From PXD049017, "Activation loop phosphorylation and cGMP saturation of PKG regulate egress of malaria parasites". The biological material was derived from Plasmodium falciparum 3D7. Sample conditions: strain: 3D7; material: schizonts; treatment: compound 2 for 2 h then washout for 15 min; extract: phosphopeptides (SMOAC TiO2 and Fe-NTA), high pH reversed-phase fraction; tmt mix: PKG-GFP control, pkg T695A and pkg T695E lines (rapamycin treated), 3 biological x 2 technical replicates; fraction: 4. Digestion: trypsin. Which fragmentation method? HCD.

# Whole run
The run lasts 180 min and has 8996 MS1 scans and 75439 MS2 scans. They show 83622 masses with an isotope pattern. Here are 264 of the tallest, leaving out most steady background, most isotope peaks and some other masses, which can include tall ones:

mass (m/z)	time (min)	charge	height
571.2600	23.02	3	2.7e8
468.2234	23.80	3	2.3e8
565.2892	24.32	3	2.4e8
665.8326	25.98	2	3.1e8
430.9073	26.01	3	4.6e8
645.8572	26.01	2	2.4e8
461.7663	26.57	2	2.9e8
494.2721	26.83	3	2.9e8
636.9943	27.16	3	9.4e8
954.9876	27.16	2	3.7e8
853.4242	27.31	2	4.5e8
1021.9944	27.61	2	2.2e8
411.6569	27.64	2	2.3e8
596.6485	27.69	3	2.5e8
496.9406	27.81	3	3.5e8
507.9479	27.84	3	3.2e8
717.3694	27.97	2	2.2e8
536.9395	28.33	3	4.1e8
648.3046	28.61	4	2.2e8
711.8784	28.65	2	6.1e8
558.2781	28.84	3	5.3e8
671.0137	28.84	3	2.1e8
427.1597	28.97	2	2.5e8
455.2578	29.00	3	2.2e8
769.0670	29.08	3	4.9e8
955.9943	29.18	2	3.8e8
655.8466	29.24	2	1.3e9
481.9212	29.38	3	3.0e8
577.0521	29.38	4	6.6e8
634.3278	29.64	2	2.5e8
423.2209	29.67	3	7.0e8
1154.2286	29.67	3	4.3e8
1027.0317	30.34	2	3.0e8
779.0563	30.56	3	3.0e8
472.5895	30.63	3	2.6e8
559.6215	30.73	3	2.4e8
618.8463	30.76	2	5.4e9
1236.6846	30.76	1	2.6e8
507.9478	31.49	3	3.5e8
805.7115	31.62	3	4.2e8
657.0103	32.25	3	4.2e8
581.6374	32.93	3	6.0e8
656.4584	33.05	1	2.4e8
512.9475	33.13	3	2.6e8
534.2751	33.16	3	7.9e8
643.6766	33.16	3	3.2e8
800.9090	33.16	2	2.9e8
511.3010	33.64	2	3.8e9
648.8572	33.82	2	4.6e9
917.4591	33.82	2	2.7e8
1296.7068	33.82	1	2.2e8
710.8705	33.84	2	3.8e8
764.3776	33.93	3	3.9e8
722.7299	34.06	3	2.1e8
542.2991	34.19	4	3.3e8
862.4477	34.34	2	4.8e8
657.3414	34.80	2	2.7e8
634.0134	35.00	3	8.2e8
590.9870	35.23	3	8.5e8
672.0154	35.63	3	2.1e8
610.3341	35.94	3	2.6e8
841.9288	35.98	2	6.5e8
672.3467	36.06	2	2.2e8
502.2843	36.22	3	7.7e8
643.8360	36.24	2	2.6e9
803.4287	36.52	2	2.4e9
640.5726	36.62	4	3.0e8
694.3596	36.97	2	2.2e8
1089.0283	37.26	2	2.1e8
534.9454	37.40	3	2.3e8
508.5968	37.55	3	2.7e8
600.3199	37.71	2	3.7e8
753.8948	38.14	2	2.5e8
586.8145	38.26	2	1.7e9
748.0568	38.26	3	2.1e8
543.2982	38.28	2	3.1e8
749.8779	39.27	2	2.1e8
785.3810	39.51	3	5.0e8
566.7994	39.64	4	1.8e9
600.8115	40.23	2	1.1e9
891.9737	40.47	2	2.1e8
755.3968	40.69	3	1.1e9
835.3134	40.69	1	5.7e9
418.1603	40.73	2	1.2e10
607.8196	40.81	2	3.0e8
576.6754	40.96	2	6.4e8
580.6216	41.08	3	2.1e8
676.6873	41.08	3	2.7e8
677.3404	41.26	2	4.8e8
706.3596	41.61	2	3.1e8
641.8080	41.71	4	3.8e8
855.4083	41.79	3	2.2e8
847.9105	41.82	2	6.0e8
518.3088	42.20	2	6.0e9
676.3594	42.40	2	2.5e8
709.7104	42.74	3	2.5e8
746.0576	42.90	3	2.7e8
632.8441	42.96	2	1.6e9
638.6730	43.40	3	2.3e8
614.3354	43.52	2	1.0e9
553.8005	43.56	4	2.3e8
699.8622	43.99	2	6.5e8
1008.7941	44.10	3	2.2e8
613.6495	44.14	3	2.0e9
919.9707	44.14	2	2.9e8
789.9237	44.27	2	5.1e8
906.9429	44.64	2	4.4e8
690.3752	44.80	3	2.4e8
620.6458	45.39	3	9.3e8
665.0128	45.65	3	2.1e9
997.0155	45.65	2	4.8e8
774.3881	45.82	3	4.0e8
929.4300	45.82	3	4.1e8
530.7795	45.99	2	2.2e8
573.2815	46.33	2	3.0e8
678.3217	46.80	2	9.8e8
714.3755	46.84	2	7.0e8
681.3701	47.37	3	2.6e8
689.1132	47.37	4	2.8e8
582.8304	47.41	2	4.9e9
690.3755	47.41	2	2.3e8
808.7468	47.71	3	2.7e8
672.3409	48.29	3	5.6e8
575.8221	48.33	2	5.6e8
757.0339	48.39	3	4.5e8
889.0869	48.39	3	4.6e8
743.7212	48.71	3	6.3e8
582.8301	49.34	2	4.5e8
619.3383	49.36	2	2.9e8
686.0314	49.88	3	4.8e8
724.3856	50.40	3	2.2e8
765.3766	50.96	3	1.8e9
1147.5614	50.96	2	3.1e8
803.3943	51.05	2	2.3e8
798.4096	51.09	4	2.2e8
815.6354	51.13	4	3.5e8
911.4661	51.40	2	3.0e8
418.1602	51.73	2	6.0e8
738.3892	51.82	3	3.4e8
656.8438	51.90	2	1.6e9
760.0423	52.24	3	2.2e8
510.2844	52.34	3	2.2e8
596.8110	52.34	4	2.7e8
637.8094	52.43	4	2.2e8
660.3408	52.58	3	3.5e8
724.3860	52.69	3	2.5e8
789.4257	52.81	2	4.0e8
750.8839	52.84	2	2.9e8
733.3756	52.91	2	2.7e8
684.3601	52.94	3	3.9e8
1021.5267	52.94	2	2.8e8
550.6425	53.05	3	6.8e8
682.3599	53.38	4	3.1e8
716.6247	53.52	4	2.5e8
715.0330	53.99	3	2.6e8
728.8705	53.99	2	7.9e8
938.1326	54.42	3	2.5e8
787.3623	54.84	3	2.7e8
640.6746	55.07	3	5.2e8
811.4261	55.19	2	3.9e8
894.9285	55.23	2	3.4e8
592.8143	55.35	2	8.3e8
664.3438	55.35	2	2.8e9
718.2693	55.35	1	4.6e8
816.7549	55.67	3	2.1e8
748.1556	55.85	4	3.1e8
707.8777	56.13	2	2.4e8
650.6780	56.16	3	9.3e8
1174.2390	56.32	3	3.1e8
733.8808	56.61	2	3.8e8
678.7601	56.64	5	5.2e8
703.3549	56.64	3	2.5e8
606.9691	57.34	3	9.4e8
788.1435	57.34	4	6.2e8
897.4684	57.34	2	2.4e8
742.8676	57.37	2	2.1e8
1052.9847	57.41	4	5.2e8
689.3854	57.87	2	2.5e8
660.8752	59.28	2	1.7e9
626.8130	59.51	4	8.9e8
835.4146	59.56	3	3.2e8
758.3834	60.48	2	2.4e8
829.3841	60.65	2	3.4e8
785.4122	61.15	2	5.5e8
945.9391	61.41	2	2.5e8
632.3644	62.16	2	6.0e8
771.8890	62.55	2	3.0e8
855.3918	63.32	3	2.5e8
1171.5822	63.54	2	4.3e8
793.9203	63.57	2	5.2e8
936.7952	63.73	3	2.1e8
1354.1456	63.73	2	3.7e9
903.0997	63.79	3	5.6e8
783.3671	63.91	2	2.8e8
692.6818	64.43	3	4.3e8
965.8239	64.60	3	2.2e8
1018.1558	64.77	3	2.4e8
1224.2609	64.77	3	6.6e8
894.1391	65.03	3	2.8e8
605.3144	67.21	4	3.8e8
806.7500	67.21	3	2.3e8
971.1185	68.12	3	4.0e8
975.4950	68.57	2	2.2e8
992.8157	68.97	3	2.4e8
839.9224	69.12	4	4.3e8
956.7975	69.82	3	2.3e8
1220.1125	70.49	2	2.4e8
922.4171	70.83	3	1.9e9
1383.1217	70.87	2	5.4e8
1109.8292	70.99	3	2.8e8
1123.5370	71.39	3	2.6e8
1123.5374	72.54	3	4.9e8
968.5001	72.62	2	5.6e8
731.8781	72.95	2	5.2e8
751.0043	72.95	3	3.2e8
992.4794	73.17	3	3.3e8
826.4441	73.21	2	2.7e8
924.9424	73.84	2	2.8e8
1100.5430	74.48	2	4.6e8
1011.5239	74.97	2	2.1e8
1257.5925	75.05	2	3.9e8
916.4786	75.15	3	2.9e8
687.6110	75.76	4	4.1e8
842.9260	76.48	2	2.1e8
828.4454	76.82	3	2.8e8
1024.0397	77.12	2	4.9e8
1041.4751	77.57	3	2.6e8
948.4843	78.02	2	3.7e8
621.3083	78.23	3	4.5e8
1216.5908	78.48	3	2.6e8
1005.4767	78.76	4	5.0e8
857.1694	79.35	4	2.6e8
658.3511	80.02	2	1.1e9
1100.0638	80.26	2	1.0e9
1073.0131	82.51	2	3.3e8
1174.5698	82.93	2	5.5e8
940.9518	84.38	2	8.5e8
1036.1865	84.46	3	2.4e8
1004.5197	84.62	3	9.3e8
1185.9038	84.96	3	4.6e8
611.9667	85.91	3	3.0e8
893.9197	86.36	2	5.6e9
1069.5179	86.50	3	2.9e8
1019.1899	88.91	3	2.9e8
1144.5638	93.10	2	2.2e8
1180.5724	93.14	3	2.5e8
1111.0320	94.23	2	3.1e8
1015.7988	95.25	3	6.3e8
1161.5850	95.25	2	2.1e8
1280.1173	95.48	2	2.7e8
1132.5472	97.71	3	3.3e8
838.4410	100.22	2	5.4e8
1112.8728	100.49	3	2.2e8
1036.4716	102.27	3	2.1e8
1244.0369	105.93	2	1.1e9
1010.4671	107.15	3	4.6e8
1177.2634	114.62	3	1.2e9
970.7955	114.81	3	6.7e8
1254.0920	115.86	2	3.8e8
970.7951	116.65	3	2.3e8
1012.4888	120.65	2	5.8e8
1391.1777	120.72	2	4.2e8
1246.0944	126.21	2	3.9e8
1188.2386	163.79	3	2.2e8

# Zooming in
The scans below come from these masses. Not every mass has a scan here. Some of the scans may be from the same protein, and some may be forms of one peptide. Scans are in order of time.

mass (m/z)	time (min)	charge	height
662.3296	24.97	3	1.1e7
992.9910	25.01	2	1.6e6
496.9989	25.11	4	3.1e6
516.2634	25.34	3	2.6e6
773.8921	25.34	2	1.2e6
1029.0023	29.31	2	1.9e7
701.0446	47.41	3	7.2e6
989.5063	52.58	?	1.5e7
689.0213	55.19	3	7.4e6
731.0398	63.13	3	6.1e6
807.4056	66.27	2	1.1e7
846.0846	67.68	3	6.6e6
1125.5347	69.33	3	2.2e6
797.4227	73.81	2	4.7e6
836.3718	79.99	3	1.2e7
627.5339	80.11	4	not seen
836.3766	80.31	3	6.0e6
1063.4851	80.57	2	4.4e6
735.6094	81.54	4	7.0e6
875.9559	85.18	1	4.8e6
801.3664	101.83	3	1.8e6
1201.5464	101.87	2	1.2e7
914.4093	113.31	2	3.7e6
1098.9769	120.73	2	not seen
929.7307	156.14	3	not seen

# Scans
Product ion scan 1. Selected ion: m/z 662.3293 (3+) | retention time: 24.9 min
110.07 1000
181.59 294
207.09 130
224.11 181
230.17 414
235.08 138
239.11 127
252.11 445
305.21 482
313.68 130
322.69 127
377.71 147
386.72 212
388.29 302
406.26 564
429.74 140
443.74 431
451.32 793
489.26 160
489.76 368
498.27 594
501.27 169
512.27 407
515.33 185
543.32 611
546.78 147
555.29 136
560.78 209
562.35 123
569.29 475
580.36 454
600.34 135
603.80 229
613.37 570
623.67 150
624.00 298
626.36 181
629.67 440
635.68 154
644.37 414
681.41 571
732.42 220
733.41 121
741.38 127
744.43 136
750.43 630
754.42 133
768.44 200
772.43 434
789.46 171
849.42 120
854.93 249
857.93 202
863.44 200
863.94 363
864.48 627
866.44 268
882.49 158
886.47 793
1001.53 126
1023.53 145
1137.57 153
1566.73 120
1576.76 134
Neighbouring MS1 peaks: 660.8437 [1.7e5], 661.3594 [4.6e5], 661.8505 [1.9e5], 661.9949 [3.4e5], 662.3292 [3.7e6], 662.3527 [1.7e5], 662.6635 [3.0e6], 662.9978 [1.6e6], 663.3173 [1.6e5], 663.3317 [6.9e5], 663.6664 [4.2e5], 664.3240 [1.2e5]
Fragment ions: 451.32: y1 +K[TMTpro]; 580.36: y2 +E; 681.41: y3 +T; 406.26: b1 +[TMTpro]-T; 543.32: b2 +H; 644.37: b3 +T; 322.69: b3^2+; 772.43: b4 +Q; 386.72: b4^2+; 886.47: b5 +N; 443.74: b5^2+; 1023.53: b6 +H; 512.27: b6^2+; 1137.57: b7 +N; 569.29: b7^2+; 562.35: y2-18; 750.43: y4-98; 864.48: y5-98; 1001.53: y6-98; 501.27: y6-98^2+; 741.38: y10-98^2+; 626.36: b3-18; 313.68: b3-18^2+; 754.42: b4-18; 377.71: b4-18^2+; 560.78: b7-17^2+; 603.80: b8-98^2+; 515.33: a2; 744.43: a4; 629.67: parent-98^3+; 224.11: internal NH-28; 239.11: internal HT; 252.11: internal NH; 110.07: Imm-H; 305.21: tag ion
Likeliest peptide: [TMTpro]-THTQNHNS[Phospho]TEK[TMTpro] (prob. 0.98)
From: Sentrin-specific protease 1 (PF3D7_1233900, Q8I583)

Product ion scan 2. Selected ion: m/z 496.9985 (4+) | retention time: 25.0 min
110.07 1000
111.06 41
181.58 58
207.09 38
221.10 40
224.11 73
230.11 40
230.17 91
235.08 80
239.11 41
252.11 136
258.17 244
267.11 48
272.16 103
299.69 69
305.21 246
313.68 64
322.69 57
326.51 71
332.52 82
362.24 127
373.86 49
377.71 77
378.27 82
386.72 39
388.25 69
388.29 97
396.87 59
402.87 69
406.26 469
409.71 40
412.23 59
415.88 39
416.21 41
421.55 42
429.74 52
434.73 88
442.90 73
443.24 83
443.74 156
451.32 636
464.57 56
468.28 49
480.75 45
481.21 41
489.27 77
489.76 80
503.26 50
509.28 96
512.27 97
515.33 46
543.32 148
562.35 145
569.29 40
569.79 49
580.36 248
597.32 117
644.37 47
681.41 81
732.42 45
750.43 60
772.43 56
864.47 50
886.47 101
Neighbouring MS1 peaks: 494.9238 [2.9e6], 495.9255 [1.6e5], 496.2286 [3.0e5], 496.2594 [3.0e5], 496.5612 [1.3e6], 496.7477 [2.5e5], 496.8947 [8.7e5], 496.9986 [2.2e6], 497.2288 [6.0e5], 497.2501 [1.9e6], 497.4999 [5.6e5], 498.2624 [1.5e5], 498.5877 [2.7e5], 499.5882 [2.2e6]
Same neutral mass as scan 1, at another charge and at about the same time. The peaks in common include that scan's b4^2+, b5, b5^2+, b6^2+, b7^2+, y1, y2 and y3.
Fragment ions: 451.32: y1 +K[TMTpro]; 580.36: y2 +E; 681.41: y3 +T; 406.26: b1 +[TMTpro]-T; 543.32: b2 +H; 272.16: b2^2+; 644.37: b3 +T; 322.69: b3^2+; 772.43: b4 +Q; 386.72: b4^2+; 886.47: b5 +N; 443.74: b5^2+; 512.27: b6^2+ +H; 569.29: b7^2+ +N; 562.35: y2-18; 750.43: y4-98; 864.47: y5-98; 313.68: b3-18^2+; 377.71: b4-18^2+; 434.73: b5-18^2+; 503.26: b6-18^2+; 378.27: a1; 515.33: a2; 221.10: internal HT-18; 224.11: internal NH-28; 230.11: internal TQ; 239.11: internal HT; 252.11: internal NH; 481.21: internal HTQN; 110.07: Imm-H; 305.21: tag ion; 569.79: b7^2+ isotope
Likeliest peptide: [TMTpro]-THTQNHNS[Phospho]TEK[TMTpro] (prob. 0.90) or [TMTpro]-THTQNHNST[Phospho]EK[TMTpro] (prob. 0.05)
From: Sentrin-specific protease 1 (PF3D7_1233900, Q8I583)

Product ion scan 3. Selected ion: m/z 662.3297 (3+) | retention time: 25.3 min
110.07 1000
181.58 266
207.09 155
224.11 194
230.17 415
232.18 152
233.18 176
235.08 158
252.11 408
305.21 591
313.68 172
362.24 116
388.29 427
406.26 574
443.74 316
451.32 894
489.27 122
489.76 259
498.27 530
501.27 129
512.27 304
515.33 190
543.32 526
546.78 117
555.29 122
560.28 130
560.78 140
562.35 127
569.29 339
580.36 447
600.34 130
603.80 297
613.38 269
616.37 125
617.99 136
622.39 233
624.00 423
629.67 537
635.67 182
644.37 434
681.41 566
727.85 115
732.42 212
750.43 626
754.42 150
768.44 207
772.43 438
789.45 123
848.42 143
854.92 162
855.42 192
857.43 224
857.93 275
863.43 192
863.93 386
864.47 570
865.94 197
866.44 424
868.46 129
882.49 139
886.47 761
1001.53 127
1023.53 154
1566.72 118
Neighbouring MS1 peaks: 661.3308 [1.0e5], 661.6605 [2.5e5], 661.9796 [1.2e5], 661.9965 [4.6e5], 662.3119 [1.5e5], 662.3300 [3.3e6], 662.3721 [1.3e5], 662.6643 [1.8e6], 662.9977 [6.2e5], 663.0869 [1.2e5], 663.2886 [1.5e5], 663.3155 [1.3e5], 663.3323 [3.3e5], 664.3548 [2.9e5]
The same precursor as scan 1 and at about the same time. The peaks in common include scan 1's b5, b5^2+, b6, b6^2+, b7^2+, y1, y2 and y3.
Fragment ions: 451.32: y1 +K[TMTpro]; 580.36: y2 +E; 681.41: y3 +T; 406.26: b1 +[TMTpro]-T; 543.32: b2 +H; 644.37: b3 +T; 772.43: b4 +Q; 886.47: b5 +N; 443.74: b5^2+; 1023.53: b6 +H; 512.27: b6^2+; 569.29: b7^2+ +N; 562.35: y2-18; 750.43: y4-98; 864.47: y5-98; 1001.53: y6-98; 501.27: y6-98^2+; 313.68: b3-18^2+; 754.42: b4-18; 868.46: b5-18; 560.28: b7-18^2+; 560.78: b7-17^2+; 603.80: b8-98^2+; 515.33: a2; 616.37: a3; 629.67: parent-98^3+; 224.11: internal NH-28; 252.11: internal NH; 110.07: Imm-H; 305.21: tag ion
Likeliest peptide: [TMTpro]-THTQNHNS[Phospho]TEK[TMTpro] (prob. 0.98)
From: Sentrin-specific protease 1 (PF3D7_1233900, Q8I583)

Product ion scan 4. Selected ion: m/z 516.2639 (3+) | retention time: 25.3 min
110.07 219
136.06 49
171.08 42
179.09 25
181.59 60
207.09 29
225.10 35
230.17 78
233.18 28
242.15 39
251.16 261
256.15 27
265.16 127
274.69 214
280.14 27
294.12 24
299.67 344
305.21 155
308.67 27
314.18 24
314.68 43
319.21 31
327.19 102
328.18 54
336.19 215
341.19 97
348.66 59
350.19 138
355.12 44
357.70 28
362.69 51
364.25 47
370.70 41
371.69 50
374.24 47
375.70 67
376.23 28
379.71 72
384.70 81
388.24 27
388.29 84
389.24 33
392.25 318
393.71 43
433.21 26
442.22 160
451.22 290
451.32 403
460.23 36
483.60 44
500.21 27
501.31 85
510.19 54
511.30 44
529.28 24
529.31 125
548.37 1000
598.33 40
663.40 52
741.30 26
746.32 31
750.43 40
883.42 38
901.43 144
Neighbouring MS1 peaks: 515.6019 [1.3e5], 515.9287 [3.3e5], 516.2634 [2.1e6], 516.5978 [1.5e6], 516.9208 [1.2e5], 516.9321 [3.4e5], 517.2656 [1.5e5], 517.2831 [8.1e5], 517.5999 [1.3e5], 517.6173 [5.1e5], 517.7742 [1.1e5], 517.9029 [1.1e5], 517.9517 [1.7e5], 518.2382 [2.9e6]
Fragment ions: 451.32: y1 +K[TMTpro]; 548.37: y2 +P; 274.69: y2^2+; 663.40: y3 +D; 750.43: y4 +S; 392.25: b1 +[TMTpro]-S; 529.31: b2 +H; 265.16: b2^2+; 348.66: b3^2+ +S[Phospho]; 500.21: b6^2+ +TSD; 529.28: y7-98^2+; 511.30: b2-18; 256.15: b2-18^2+; 598.33: b3-98; 299.67: b3-98^2+; 350.19: b4-98^2+; 393.71: b5-98^2+; 901.43: b6-98; 451.22: b6-98^2+; 364.25: a1; 501.31: a2; 483.60: parent-98^3+; 110.07: Imm-H; 305.21: tag ion
Likeliest peptide: [TMTpro]-SHS[Phospho]TSDPK[TMTpro] (prob. 0.95) or [TMTpro]-SHST[Phospho]SDPK[TMTpro] (prob. 0.05)
From: Plasmodium RESA N-terminal domain-containing protein (PF3D7_0936800, Q8I2F2)

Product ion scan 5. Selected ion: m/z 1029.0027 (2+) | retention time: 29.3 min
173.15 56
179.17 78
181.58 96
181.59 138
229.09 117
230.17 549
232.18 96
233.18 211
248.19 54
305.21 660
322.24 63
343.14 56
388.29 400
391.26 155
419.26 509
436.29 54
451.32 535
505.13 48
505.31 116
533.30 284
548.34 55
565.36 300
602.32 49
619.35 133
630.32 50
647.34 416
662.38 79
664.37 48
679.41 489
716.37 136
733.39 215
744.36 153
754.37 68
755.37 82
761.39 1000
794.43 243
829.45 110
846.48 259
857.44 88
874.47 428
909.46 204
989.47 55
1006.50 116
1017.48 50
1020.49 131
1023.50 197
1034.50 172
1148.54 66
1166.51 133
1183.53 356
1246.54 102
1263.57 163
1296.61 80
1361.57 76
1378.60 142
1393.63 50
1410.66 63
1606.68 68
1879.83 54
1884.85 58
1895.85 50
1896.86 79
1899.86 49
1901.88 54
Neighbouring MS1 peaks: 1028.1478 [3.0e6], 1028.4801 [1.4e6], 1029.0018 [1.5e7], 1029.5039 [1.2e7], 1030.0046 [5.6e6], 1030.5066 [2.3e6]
Fragment ions: 451.32: y1 +K[TMTpro]; 565.36: y2 +N; 679.41: y3 +N; 794.43: y4 +D; 909.46: y5 +D; 1023.50: y6 +N; 1183.53: y7 +C[Carbamidomethyl]; 1296.61: y8 +I; 1410.66: y9 +N; 419.26: b1 +[TMTpro]-N; 533.30: b2 +N; 647.34: b3 +N; 761.39: b4 +N; 874.47: b5 +I; 1034.50: b6 +C[Carbamidomethyl]; 1148.54: b7 +N; 1263.57: b8 +D; 1378.60: b9 +D; 1606.68: b11 +NN; 548.34: y2-17; 662.38: y3-17; 1166.51: y7-17; 1393.63: y9-17; 630.32: b3-17; 744.36: b4-17; 857.44: b5-17; 1017.48: b6-17; 1246.54: b8-17; 1361.57: b9-17; 391.26: a1; 505.31: a2; 619.35: a3; 733.39: a4; 846.48: a5; 1020.49: parent-17^2+; 229.09: internal NN; 343.14: internal NNN; 505.13: internal C[Carbamidomethyl]NDD; 305.21: tag ion
Likeliest peptide: [TMTpro]-NNNNIC[Carbamidomethyl]NDDNNK[TMTpro] (prob. 0.99)
From: RING zinc finger protein, putative (PF3D7_1405700, Q8IM37)

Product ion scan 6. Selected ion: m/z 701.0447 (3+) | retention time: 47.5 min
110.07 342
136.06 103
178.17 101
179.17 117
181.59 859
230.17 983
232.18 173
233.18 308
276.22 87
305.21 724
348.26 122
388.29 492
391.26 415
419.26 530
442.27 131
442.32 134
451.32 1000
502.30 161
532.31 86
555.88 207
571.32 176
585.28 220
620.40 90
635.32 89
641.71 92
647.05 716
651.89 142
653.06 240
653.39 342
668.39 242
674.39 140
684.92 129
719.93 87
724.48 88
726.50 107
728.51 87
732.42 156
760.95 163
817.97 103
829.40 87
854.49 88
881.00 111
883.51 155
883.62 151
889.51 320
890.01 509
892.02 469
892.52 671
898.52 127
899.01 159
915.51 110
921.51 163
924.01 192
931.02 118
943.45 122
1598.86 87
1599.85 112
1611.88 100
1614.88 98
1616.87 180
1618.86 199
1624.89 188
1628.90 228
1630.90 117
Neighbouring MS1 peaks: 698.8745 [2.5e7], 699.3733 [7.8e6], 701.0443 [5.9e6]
Fragment ions: 451.32: y1 +K[TMTpro]; 883.62: y2 +K[TMTpro]; 442.32: y2^2+; 555.88: y4^2+ +NI; 620.40: y5^2+ +E; 684.92: y6^2+ +E; 419.26: b1 +[TMTpro]-N; 1618.86: y8-64; 502.30: b2-64; 635.32: b3-98; 391.26: a1; 668.39: parent-98^3+; 305.21: tag ion
Likeliest peptide: [TMTpro]-NM[Oxidation]S[Phospho]EENIK[TMTpro]K[TMTpro] (prob. 0.99)
From: RING zinc finger protein, putative (PF3D7_1405700, Q8IM37)

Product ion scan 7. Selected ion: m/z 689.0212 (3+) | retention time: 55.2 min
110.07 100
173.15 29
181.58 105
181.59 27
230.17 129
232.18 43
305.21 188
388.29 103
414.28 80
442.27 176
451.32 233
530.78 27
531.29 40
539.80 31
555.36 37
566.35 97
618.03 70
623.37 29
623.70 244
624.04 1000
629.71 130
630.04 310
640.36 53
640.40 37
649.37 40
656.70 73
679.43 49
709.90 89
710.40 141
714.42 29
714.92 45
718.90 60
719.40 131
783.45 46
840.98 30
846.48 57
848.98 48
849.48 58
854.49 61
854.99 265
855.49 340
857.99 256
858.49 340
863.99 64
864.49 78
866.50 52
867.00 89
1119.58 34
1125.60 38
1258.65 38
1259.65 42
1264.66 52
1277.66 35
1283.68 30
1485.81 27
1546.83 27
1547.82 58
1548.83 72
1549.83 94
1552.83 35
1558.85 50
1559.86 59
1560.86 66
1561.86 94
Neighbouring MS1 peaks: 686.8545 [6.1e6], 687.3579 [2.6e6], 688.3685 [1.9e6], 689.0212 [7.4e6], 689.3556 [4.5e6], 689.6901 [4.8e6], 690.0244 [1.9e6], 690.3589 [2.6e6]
Fragment ions: 451.32: y1 +K[TMTpro]; 566.35: y2 +D; 679.43: y3 +I; 442.27: b1 +[TMTpro]-H; 555.36: b2 +I; 623.37: y8-98^2+; 414.28: a1; 110.07: Imm-H; 305.21: tag ion
Likeliest peptide: [TMTpro]-HIS[Phospho]NNS[Phospho]RLIDK[TMTpro] (prob. 0.90)
From: Sentrin-specific protease 1 (PF3D7_1233900, Q8I583)

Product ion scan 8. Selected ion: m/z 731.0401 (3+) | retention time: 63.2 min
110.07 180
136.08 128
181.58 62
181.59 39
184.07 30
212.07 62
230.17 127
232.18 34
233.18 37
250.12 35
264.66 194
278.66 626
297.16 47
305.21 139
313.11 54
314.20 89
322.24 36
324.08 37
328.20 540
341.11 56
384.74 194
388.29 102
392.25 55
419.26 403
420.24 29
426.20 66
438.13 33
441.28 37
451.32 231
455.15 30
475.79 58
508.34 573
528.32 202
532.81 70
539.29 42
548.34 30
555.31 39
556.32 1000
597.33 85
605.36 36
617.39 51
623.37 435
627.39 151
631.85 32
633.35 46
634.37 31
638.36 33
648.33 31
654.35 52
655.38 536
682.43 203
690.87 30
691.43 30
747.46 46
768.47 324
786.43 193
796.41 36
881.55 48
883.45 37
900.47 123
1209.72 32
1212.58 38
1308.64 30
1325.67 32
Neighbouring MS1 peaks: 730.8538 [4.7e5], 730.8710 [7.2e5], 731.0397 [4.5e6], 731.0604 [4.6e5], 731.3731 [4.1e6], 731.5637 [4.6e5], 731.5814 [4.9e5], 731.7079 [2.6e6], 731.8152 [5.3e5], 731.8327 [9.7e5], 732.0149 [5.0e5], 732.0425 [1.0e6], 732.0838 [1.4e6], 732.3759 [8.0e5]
Fragment ions: 451.32: y1 +K[TMTpro]; 508.34: y2 +G; 623.37: y3 +D; 786.43: y4 +Y; 900.47: y5 +N; 419.26: b1 +[TMTpro]-N; 556.32: b2 +H; 278.66: b2^2+; 655.38: b3 +V; 328.20: b3^2+; 768.47: b4 +I; 384.74: b4^2+; 881.55: b5 +L; 441.28: b5^2+; 605.36: y3-18; 883.45: y5-17; 1212.58: y8-98; 1325.67: y9-98; 539.29: b2-17; 638.36: b3-17; 475.79: b6-98^2+; 532.81: b7-98^2+; 597.33: b8-98^2+; 654.35: b9-98^2+; 528.32: a2; 627.39: a3; 110.07: Imm-H; 136.08: Imm-Y; 305.21: tag ion
Likeliest peptide: [TMTpro]-NHVILS[Phospho]NENYDGK[TMTpro] (prob. 0.99)
From: Sentrin-specific protease 1 (PF3D7_1233900, Q8I583)

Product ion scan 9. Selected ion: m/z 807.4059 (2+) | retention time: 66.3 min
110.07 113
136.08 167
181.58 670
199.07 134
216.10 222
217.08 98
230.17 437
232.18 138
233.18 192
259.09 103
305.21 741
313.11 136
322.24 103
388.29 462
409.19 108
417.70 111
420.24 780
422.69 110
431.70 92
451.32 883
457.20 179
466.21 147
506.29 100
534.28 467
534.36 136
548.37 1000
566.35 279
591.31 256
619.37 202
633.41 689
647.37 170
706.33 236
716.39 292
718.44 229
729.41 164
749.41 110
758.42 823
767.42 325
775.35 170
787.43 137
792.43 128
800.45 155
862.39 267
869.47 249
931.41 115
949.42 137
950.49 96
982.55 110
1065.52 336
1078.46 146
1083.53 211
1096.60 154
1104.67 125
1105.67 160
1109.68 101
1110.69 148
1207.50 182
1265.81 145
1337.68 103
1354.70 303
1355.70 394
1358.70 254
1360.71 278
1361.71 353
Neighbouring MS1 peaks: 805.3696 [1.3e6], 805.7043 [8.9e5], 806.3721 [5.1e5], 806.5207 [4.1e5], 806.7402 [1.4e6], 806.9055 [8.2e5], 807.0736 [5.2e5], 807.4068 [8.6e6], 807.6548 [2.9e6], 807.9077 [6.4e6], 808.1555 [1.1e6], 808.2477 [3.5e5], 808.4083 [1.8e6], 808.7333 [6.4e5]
Fragment ions: 451.32: y1 +K[TMTpro]; 566.35: y2 +D; 729.41: y3 +Y; 800.45: y4 +A; 420.24: b1 +[TMTpro]-D; 534.28: b2 +N; 647.37: b3 +I; 869.47: y5-98; 982.55: y6-98; 1096.60: y7-98; 716.39: b4-98; 787.43: b5-98; 950.49: b6-98; 1065.52: b7-98; 506.29: a2; 619.37: a3; 758.42: parent-98^2+; 136.08: Imm-Y; 305.21: tag ion
Likeliest peptide: [TMTpro]-DNIS[Phospho]AYDK[TMTpro] (prob. 0.99)
From: Sentrin-specific protease 1 (PF3D7_1233900, Q8I583)

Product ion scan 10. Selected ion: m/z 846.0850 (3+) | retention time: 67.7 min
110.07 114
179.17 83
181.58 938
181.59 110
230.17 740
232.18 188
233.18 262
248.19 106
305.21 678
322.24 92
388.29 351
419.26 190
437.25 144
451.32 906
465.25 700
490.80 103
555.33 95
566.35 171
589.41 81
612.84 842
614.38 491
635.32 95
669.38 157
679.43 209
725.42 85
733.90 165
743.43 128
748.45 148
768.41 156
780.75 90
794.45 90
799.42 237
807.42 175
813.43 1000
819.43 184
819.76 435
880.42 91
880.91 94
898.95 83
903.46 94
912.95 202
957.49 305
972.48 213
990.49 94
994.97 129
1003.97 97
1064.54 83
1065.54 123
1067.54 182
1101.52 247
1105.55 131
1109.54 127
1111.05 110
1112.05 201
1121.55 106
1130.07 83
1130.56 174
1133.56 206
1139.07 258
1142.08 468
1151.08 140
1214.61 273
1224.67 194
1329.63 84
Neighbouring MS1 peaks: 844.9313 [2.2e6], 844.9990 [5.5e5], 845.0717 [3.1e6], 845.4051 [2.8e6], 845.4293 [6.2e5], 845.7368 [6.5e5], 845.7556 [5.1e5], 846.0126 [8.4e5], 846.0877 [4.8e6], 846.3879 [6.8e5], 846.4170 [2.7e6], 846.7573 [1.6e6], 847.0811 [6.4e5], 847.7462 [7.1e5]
Fragment ions: 451.32: y1 +K[TMTpro]; 614.38: y2 +Y; 743.43: y3 +E; 903.46: y4 +C[Carbamidomethyl]; 419.26: b1 +[TMTpro]-N; 490.80: b3^2+ +K[TMTpro]E; 555.33: b4^2+ +E; 1224.67: b5 +D; 612.84: b5^2+; 669.38: b6^2+ +L; 733.90: b7^2+ +E; 725.42: y3-18; 972.48: y5-98; 1101.52: y6-98; 1214.61: y7-98; 1329.63: y8-98; 768.41: b8-98^2+; 912.95: b10-98^2+; 813.43: parent-98^3+; 305.21: tag ion
Likeliest peptide: [TMTpro]-NK[TMTpro]EEDLES[Phospho]C[Carbamidomethyl]EYK[TMTpro] (prob. 0.99)
From: ATP-dependent RNA helicase DDX42, putative (PF3D7_0321600, O97290)

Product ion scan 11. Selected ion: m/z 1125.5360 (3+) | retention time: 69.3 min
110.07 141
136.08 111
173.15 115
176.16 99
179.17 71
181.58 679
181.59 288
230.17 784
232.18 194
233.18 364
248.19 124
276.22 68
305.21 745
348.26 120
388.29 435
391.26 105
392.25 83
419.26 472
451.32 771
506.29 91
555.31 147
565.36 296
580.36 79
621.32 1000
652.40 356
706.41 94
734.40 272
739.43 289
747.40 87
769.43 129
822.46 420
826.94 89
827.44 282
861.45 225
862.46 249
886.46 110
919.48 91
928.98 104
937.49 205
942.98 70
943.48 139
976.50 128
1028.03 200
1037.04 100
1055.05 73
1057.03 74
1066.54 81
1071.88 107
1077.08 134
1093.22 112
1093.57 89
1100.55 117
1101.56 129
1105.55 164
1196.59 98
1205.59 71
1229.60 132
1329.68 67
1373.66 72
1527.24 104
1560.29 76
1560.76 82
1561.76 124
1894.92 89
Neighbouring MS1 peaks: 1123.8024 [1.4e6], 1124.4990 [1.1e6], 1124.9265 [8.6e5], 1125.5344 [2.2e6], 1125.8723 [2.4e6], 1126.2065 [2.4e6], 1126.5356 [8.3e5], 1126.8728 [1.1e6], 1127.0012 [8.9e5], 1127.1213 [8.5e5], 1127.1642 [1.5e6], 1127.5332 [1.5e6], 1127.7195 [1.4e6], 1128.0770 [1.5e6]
Fragment ions: 451.32: y1 +K[TMTpro]; 565.36: y2 +N; 652.40: y3 +S; 739.43: y4 +S; 886.46: y5 +M[Oxidation]; 419.26: b1 +[TMTpro]-N; 506.29: b2 +S; 621.32: b3 +D; 734.40: b4 +I; 862.46: b5 +Q; 976.50: b6 +N; 1105.55: b7 +E; 769.43: b8^2+ +K[TMTpro]; 826.94: b9^2+ +D; 822.46: y5-64; 937.49: y6-64; 1100.55: y7-64; 1229.60: y8-64; 861.45: b10-98^2+; 942.98: b11-98^2+; 1057.03: b13-98^2+; 391.26: a1; 706.41: a4; 136.08: Imm-Y; 305.21: tag ion; 943.48: b11-98^2+ isotope; 1101.56: y7-64 isotope
Likeliest peptide: [TMTpro]-NSDIQNEK[TMTpro]DS[Phospho]YVEYDM[Oxidation]SSNK[TMTpro] (prob. 0.99)
From: Sentrin-specific protease 1 (PF3D7_1233900, Q8I583)

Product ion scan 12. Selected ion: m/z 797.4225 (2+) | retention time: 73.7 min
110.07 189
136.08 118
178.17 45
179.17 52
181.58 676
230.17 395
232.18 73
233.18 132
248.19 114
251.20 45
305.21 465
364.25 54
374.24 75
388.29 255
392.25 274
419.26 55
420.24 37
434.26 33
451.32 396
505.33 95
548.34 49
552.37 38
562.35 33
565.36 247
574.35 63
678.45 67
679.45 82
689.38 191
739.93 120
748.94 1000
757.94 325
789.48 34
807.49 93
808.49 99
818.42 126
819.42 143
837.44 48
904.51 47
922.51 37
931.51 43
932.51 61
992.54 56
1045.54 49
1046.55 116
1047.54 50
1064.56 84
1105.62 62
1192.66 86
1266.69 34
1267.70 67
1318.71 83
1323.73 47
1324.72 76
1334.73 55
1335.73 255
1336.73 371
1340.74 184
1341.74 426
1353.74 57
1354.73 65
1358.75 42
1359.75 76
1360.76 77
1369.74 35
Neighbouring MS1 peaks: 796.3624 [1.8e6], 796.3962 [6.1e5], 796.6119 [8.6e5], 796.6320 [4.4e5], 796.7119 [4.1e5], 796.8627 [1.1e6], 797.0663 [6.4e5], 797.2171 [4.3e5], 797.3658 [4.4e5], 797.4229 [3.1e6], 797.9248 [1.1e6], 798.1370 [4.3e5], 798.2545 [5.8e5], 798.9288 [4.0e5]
Fragment ions: 451.32: y1 +K[TMTpro]; 565.36: y2 +N; 678.45: y3 +I; 807.49: y4 +E; 922.51: y5 +D; 392.25: b1 +[TMTpro]-S; 505.33: b2 +L; 548.34: y2-17; 789.48: y4-18; 904.51: y5-18; 574.35: b3-98; 689.38: b4-98; 818.42: b5-98; 931.51: b6-98; 1045.54: b7-98; 364.25: a1; 305.21: tag ion
Likeliest peptide: [TMTpro]-SLS[Phospho]DEINK[TMTpro] (prob. 0.99)
From: Plasmodium RESA N-terminal domain-containing protein (PF3D7_0936800, Q8I2F2)

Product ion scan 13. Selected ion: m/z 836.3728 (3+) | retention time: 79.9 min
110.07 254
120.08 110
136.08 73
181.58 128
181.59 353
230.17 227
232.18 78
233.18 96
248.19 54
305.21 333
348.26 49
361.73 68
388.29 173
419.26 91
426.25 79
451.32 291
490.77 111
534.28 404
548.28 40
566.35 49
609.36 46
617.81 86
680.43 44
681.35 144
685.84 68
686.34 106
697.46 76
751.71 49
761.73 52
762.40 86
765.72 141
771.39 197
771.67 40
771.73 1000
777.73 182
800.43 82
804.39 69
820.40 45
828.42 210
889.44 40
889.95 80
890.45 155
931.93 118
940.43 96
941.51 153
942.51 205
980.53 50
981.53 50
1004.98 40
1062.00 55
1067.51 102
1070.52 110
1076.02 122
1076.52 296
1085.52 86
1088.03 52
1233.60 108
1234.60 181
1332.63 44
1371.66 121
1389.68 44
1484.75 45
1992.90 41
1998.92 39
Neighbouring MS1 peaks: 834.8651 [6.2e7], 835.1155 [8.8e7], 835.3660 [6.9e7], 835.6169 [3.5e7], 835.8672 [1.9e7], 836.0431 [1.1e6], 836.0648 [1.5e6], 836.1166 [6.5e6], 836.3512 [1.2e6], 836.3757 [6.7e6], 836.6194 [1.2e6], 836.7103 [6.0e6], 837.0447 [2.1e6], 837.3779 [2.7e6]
Fragment ions: 451.32: y1 +K[TMTpro]; 566.35: y2 +D; 361.73: y3^2+ +R; 426.25: y4^2+ +E; 980.53: y5 +E; 490.77: y5^2+; 548.28: y6^2+ +D; 419.26: b1 +[TMTpro]-N; 534.28: b2 +D; 681.35: b3 +F; 828.42: b4 +F; 941.51: b5 +L; 800.43: a4; 110.07: Imm-H; 120.08: Imm-F; 305.21: tag ion; 981.53: y5 isotope
Likeliest peptide: [TMTpro]-NDFFLHS[Phospho]S[Phospho]DEERDK[TMTpro] (prob. 0.99)
From: Sentrin-specific protease 1 (PF3D7_1233900, Q8I583)

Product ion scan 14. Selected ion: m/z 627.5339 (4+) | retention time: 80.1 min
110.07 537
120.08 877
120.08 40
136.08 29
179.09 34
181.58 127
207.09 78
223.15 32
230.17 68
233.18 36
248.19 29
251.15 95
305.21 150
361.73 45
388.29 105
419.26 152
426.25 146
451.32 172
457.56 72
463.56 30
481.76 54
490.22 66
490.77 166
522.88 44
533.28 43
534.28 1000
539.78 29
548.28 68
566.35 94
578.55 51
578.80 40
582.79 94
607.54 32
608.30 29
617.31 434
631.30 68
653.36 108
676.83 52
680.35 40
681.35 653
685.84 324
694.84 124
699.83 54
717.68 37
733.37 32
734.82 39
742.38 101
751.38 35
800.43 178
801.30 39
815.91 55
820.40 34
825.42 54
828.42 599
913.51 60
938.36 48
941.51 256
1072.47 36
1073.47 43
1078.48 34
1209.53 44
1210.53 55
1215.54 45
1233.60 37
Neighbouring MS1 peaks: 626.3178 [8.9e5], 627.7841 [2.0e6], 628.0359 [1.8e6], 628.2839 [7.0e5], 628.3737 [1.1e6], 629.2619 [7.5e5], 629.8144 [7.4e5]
Same neutral mass as scan 13, in a different charge state and at about the same time. Shared peaks include that scan's b4, b5, y1, y2, y3^2+, y4^2+, y5^2+ and y6^2+.
Fragment ions: 451.32: y1 +K[TMTpro]; 566.35: y2 +D; 361.73: y3^2+ +R; 426.25: y4^2+ +E; 490.77: y5^2+ +E; 548.28: y6^2+ +D; 522.88: y9^3+ +HS[Phospho]S[Phospho]; 419.26: b1 +[TMTpro]-N; 534.28: b2 +D; 681.35: b3 +F; 828.42: b4 +F; 941.51: b5 +L; 539.78: b6^2+ +H; 481.76: y5-18^2+; 582.79: y7-98^2+; 734.82: y9-98^2+; 653.36: a3; 800.43: a4; 913.51: a5; 223.15: internal LH-28; 251.15: internal LH; 110.07: Imm-H; 120.08: Imm-F; 305.21: tag ion
Likeliest peptide: [TMTpro]-NDFFLHS[Phospho]S[Phospho]DEERDK[TMTpro] (prob. 0.99)
From: Sentrin-specific protease 1 (PF3D7_1233900, Q8I583)

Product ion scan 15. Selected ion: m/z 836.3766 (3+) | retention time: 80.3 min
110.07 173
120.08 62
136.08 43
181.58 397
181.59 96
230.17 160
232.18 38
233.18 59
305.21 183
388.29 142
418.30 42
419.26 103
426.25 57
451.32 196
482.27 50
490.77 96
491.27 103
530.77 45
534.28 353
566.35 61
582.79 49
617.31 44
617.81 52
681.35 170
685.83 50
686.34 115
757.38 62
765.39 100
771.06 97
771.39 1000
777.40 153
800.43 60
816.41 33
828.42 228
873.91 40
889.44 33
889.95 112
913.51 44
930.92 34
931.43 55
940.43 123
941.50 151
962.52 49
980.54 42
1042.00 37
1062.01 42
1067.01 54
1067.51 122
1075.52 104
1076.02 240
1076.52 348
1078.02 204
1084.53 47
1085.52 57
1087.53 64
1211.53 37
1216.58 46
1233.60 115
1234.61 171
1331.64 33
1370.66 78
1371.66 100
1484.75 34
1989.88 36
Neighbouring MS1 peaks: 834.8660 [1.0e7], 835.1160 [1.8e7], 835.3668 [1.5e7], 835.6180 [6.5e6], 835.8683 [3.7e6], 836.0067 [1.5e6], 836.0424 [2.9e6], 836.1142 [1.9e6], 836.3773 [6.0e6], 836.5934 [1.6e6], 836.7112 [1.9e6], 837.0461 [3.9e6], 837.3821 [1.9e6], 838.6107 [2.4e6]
Same neutral mass as scan 14, at another charge and at about the same time. The peaks in common include scan 14's b2, b3, b4, b5, y1, y2, y4^2+ and y5^2+.
Fragment ions: 451.32: y1 +K[TMTpro]; 566.35: y2 +D; 426.25: y4^2+ +ER; 980.54: y5 +E; 490.77: y5^2+; 419.26: b1 +[TMTpro]-N; 534.28: b2 +D; 681.35: b3 +F; 828.42: b4 +F; 941.50: b5 +L; 962.52: y5-18; 582.79: y7-98^2+; 800.43: a4; 913.51: a5; 110.07: Imm-H; 120.08: Imm-F; 305.21: tag ion; 491.27: y5^2+ isotope
Likeliest peptide: [TMTpro]-NDFFLHS[Phospho]S[Phospho]DEERDK[TMTpro] (prob. 0.99)
From: Sentrin-specific protease 1 (PF3D7_1233900, Q8I583)

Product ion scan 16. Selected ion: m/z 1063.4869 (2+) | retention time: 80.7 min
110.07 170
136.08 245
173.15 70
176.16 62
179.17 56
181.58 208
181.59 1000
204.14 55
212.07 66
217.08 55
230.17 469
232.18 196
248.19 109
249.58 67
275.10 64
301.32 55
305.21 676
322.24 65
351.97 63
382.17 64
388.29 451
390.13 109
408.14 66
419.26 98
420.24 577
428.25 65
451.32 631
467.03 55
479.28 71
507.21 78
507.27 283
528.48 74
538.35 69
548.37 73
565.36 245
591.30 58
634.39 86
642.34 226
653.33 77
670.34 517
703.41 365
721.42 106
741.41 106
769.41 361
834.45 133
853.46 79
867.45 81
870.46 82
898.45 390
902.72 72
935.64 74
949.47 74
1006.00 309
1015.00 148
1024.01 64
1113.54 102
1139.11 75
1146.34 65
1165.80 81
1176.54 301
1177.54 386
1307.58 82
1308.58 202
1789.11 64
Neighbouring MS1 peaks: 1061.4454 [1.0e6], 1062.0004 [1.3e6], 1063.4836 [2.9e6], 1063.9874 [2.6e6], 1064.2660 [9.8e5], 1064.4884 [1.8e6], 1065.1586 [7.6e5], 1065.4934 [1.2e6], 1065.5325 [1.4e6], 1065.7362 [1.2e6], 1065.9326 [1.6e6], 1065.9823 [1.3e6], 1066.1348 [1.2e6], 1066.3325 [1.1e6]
Fragment ions: 451.32: y1 +K[TMTpro]; 565.36: y2 +N; 420.24: b1 +[TMTpro]-D; 507.27: b2 +S; 670.34: b3 +Y; 769.41: b4 +V; 898.45: b5 +E; 1176.54: b7 +YD; 1307.58: b8 +M; 634.39: y3-98; 721.42: y4-98; 479.28: a2; 642.34: a3; 741.41: a4; 390.13: internal EYD-18; 408.14: internal EYD; 507.21: internal VEYD; 136.08: Imm-Y; 305.21: tag ion; 1177.54: b7 isotope
Likeliest peptide: [TMTpro]-DSYVEYDMSS[Phospho]NK[TMTpro] (prob. 0.80) or [TMTpro]-DSYVEYDMS[Phospho]SNK[TMTpro] (prob. 0.20)
From: Sentrin-specific protease 1 (PF3D7_1233900, Q8I583)

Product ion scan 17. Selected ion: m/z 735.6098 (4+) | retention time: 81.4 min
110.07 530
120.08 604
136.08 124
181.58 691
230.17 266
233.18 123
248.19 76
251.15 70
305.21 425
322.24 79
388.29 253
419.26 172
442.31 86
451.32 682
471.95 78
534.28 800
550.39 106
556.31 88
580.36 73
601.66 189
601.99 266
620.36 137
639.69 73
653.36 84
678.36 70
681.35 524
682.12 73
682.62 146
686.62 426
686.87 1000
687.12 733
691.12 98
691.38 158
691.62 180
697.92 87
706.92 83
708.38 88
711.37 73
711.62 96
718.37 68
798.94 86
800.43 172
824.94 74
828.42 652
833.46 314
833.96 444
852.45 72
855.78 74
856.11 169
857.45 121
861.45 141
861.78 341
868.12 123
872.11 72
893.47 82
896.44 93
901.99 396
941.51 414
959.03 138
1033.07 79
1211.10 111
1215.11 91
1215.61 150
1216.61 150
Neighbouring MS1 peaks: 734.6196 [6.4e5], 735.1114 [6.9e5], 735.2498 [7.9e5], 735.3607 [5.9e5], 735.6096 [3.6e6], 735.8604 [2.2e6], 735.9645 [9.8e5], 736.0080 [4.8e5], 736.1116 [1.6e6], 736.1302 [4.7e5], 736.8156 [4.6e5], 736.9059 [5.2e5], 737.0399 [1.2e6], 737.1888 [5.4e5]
Against scan 15, the neutral mass is about 432.30 Da heavier. Shared peaks include that scan's b1, b2, b3, b4, b5 and y1. Moved by the same mass, divided by the ion's charge: scan 15's y5^2+ to 706.92 (y6^2+ here).
Fragment ions: 451.32: y1 +K[TMTpro]; 442.31: y2^2+ +K[TMTpro]; 706.92: y6^2+; 419.26: b1 +[TMTpro]-N; 534.28: b2 +D; 681.35: b3 +F; 828.42: b4 +F; 941.51: b5 +L; 697.92: y6-18^2+; 798.94: y8-98^2+; 653.36: a3; 800.43: a4; 110.07: Imm-H; 120.08: Imm-F; 305.21: tag ion
Likeliest peptide: [TMTpro]-NDFFLHS[Phospho]S[Phospho]DEERDK[TMTpro]K[TMTpro] (prob. 0.99)
From: Sentrin-specific protease 1 (PF3D7_1233900, Q8I583)

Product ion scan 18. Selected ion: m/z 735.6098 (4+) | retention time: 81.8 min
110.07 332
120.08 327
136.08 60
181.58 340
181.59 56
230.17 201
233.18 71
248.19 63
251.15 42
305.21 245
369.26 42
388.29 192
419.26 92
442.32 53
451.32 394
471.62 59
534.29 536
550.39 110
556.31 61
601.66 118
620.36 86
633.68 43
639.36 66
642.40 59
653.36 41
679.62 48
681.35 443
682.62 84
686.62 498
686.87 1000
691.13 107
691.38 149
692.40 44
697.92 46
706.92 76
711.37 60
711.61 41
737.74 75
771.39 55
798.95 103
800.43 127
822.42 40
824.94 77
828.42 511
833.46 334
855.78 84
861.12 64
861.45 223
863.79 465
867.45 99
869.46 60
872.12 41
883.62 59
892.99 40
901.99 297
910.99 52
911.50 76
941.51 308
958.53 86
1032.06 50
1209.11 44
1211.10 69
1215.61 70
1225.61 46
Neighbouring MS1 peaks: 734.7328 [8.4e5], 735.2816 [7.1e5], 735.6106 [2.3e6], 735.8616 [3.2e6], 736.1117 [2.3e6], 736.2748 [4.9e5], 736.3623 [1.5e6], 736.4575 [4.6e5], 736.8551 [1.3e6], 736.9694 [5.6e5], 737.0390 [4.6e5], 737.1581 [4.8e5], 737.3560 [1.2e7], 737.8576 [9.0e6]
The same precursor as scan 17 and at about the same time. The peaks in common include that scan's b1, b2, b3, b4, b5, y1, y2^2+ and y6^2+.
Fragment ions: 451.32: y1 +K[TMTpro]; 883.62: y2 +K[TMTpro]; 442.32: y2^2+; 642.40: y5^2+ +ERD; 706.92: y6^2+ +E; 471.62: y6^3+; 419.26: b1 +[TMTpro]-N; 534.29: b2 +D; 681.35: b3 +F; 828.42: b4 +F; 941.51: b5 +L; 697.92: y6-18^2+; 798.95: y8-98^2+; 653.36: a3; 800.43: a4; 110.07: Imm-H; 120.08: Imm-F; 305.21: tag ion
Likeliest peptide: [TMTpro]-NDFFLHS[Phospho]S[Phospho]DEERDK[TMTpro]K[TMTpro] (prob. 0.99)
From: Sentrin-specific protease 1 (PF3D7_1233900, Q8I583)

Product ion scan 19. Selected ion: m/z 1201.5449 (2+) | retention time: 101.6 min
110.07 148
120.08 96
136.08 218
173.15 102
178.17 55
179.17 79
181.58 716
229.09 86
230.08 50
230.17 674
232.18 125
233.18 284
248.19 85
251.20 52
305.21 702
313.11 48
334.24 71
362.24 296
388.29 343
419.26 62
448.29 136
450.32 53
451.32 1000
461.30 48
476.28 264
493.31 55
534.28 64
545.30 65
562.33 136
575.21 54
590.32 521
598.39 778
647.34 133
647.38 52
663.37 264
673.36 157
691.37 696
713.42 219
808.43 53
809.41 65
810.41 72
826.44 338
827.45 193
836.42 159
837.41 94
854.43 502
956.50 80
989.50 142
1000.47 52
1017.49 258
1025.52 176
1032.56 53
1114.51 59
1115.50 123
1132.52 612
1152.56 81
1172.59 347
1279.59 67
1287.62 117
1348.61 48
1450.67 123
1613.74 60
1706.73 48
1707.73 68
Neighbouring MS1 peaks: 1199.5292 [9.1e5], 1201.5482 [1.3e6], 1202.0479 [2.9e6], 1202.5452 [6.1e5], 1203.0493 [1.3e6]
Fragment ions: 451.32: y1 +K[TMTpro]; 598.39: y2 +F; 713.42: y3 +D; 827.45: y4 +N; 956.50: y5 +E; 362.24: b1 +[TMTpro]-G; 476.28: b2 +N; 590.32: b3 +N; 691.37: b4 +T; 854.43: b5 +Y; 1017.49: b6 +Y; 1132.52: b7 +D; 1279.59: b8 +F; 1025.52: y6-98; 1172.59: y7-98; 1287.62: y8-98; 1450.67: y9-98; 1613.74: y10-98; 673.36: b4-18; 836.42: b5-18; 837.41: b5-17; 1000.47: b6-17; 1114.51: b7-18; 1115.50: b7-17; 1348.61: b9-98; 1706.73: b12-98; 334.24: a1; 448.29: a2; 562.33: a3; 663.37: a4; 826.44: a5; 989.50: a6; 1152.56: parent-98^2+; 229.09: internal NN; 230.08: internal ND; 120.08: Imm-F; 136.08: Imm-Y; 305.21: tag ion; 1707.73: b12-98 isotope
Likeliest peptide: [TMTpro]-GNNTYYDFS[Phospho]ENDFK[TMTpro] (prob. 0.99)
From: Sentrin-specific protease 1 (PF3D7_1233900, Q8I583)

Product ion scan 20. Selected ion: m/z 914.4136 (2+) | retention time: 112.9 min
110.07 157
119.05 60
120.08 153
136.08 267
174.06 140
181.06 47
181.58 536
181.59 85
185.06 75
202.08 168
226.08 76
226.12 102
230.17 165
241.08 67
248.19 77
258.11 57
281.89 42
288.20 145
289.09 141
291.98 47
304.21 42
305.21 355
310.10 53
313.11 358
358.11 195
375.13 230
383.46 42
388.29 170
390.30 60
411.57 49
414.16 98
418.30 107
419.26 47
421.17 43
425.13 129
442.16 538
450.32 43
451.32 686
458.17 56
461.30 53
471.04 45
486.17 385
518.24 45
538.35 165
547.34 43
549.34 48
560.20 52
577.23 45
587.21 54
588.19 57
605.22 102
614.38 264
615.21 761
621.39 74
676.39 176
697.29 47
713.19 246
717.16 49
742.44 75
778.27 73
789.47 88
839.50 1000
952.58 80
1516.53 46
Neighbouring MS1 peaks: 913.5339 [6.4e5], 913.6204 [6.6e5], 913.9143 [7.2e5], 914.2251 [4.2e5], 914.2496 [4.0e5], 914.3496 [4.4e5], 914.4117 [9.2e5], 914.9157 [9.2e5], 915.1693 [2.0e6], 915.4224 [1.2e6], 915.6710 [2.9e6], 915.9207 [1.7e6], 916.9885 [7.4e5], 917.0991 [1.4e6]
Fragment ions: 451.32: y1 +K[TMTpro]; 614.38: y2 +Y; 742.44: y3 +Q; 839.50: y4 +P; 952.58: y5 +I; 174.06: b1 +[Acetyl]-M; 289.09: b2 +D; 713.19: b5 +S[Phospho]QE; 358.11: b3-98; 486.17: b4-98; 615.21: b5-98; 778.27: b6-98; 226.12: internal PQ; 258.11: internal QE; 421.17: internal QEY; 136.08: Imm-Y; 305.21: tag ion
Likeliest peptide: [Acetyl]-MDS[Phospho]QEYIPQYK[TMTpro] (prob. 0.99)
From: GTP-binding nuclear protein Ran (P38545)

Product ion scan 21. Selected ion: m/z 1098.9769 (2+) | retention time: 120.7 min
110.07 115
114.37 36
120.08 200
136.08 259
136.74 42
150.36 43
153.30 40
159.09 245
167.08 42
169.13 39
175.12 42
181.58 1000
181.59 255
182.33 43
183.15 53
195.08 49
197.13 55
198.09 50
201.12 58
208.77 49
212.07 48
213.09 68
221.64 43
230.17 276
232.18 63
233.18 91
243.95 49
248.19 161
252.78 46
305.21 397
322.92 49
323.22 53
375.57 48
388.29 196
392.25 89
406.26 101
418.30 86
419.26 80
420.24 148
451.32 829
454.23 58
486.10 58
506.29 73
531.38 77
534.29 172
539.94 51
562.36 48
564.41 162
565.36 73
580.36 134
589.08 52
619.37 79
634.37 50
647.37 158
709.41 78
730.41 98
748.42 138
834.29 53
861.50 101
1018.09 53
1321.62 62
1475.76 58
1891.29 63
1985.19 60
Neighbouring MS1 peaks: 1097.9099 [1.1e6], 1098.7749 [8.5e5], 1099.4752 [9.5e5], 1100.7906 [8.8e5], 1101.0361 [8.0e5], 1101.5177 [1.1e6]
Fragment ions: no assignments
Likeliest peptide: none found

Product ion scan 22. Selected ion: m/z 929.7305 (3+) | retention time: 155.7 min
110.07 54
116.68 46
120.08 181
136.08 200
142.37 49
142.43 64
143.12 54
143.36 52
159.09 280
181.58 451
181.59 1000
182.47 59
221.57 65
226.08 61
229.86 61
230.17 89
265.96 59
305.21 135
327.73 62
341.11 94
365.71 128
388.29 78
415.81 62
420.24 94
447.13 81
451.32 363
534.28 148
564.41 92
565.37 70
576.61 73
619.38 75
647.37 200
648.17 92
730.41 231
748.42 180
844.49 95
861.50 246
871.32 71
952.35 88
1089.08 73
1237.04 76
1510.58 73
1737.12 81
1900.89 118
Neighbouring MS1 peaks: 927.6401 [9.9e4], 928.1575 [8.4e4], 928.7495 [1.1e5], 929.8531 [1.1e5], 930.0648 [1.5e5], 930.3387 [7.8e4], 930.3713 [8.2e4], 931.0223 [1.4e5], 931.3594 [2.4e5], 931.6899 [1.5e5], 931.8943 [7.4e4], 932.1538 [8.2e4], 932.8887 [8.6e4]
Fragment ions: no assignments
Likeliest peptide: unassigned

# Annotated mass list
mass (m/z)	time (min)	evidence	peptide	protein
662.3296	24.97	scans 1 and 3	[TMTpro]-THTQNHNS[Phospho]TEK[TMTpro]	Sentrin-specific protease 1 (Q8I583)
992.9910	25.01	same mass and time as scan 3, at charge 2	[TMTpro]-THTQNHNS[Phospho]TEK[TMTpro]	Sentrin-specific protease 1 (Q8I583)
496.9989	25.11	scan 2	[TMTpro]-THTQNHNS[Phospho]TEK[TMTpro] (site uncertain)	Sentrin-specific protease 1 (Q8I583)
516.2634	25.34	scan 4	[TMTpro]-SHS[Phospho]TSDPK[TMTpro] (site uncertain)	Plasmodium RESA N-terminal domain-containing protein (Q8I2F2)
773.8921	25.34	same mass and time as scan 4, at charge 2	[TMTpro]-SHS[Phospho]TSDPK[TMTpro] (site uncertain)	Plasmodium RESA N-terminal domain-containing protein (Q8I2F2)
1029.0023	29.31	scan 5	[TMTpro]-NNNNIC[Carbamidomethyl]NDDNNK[TMTpro]	RING zinc finger protein, putative (Q8IM37)
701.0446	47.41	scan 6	[TMTpro]-NM[Oxidation]S[Phospho]EENIK[TMTpro]K[TMTpro]	RING zinc finger protein, putative (Q8IM37)
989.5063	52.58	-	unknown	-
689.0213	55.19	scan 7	[TMTpro]-HIS[Phospho]NNS[Phospho]RLIDK[TMTpro]	Sentrin-specific protease 1 (Q8I583)
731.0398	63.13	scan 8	[TMTpro]-NHVILS[Phospho]NENYDGK[TMTpro]	Sentrin-specific protease 1 (Q8I583)
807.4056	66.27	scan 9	[TMTpro]-DNIS[Phospho]AYDK[TMTpro]	Sentrin-specific protease 1 (Q8I583)
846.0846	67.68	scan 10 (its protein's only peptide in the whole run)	[TMTpro]-NK[TMTpro]EEDLES[Phospho]C[Carbamidomethyl]EYK[TMTpro]	ATP-dependent RNA helicase DDX42, putative (O97290) (rests on one peptide)
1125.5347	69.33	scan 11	[TMTpro]-NSDIQNEK[TMTpro]DS[Phospho]YVEYDM[Oxidation]SSNK[TMTpro]	Sentrin-specific protease 1 (Q8I583)
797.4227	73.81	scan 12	[TMTpro]-SLS[Phospho]DEINK[TMTpro]	Plasmodium RESA N-terminal domain-containing protein (Q8I2F2)
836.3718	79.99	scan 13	[TMTpro]-NDFFLHS[Phospho]S[Phospho]DEERDK[TMTpro]	Sentrin-specific protease 1 (Q8I583)
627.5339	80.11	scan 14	[TMTpro]-NDFFLHS[Phospho]S[Phospho]DEERDK[TMTpro]	Sentrin-specific protease 1 (Q8I583)
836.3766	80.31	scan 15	[TMTpro]-NDFFLHS[Phospho]S[Phospho]DEERDK[TMTpro]	Sentrin-specific protease 1 (Q8I583)
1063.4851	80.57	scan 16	[TMTpro]-DSYVEYDMSS[Phospho]NK[TMTpro] (site uncertain)	Sentrin-specific protease 1 (Q8I583)
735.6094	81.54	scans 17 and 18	[TMTpro]-NDFFLHS[Phospho]S[Phospho]DEERDK[TMTpro]K[TMTpro]	Sentrin-specific protease 1 (Q8I583)
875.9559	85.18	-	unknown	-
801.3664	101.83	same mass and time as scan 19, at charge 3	[TMTpro]-GNNTYYDFS[Phospho]ENDFK[TMTpro]	Sentrin-specific protease 1 (Q8I583)
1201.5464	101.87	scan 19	[TMTpro]-GNNTYYDFS[Phospho]ENDFK[TMTpro]	Sentrin-specific protease 1 (Q8I583)
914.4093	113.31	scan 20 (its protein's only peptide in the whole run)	[Acetyl]-MDS[Phospho]QEYIPQYK[TMTpro]	GTP-binding nuclear protein Ran (P38545) (rests on one peptide)
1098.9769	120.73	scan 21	unknown	-
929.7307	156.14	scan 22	unknown	-

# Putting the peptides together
- Scans 1, 2, 3, 7, 8, 9, 11, 13, 14, 15, 16, 17, 18 and 19: 9 peptides of Sentrin-specific protease 1 (PF3D7_1233900, Q8I583). These scans cover residues 158-168, 195-202, 256-269, 433-447, 461-473, 506-516 and 566-585 of its 1026 residues.
- Scans 4 and 12: 2 peptides of Plasmodium RESA N-terminal domain-containing protein (PF3D7_0936800, Q8I2F2). These scans cover residues 72-79 and 85-92 of its 383 residues.
- Scans 5 and 6: 2 peptides of RING zinc finger protein, putative (PF3D7_1405700, Q8IM37). These scans cover residues 105-116 and 575-583 of its 719 residues.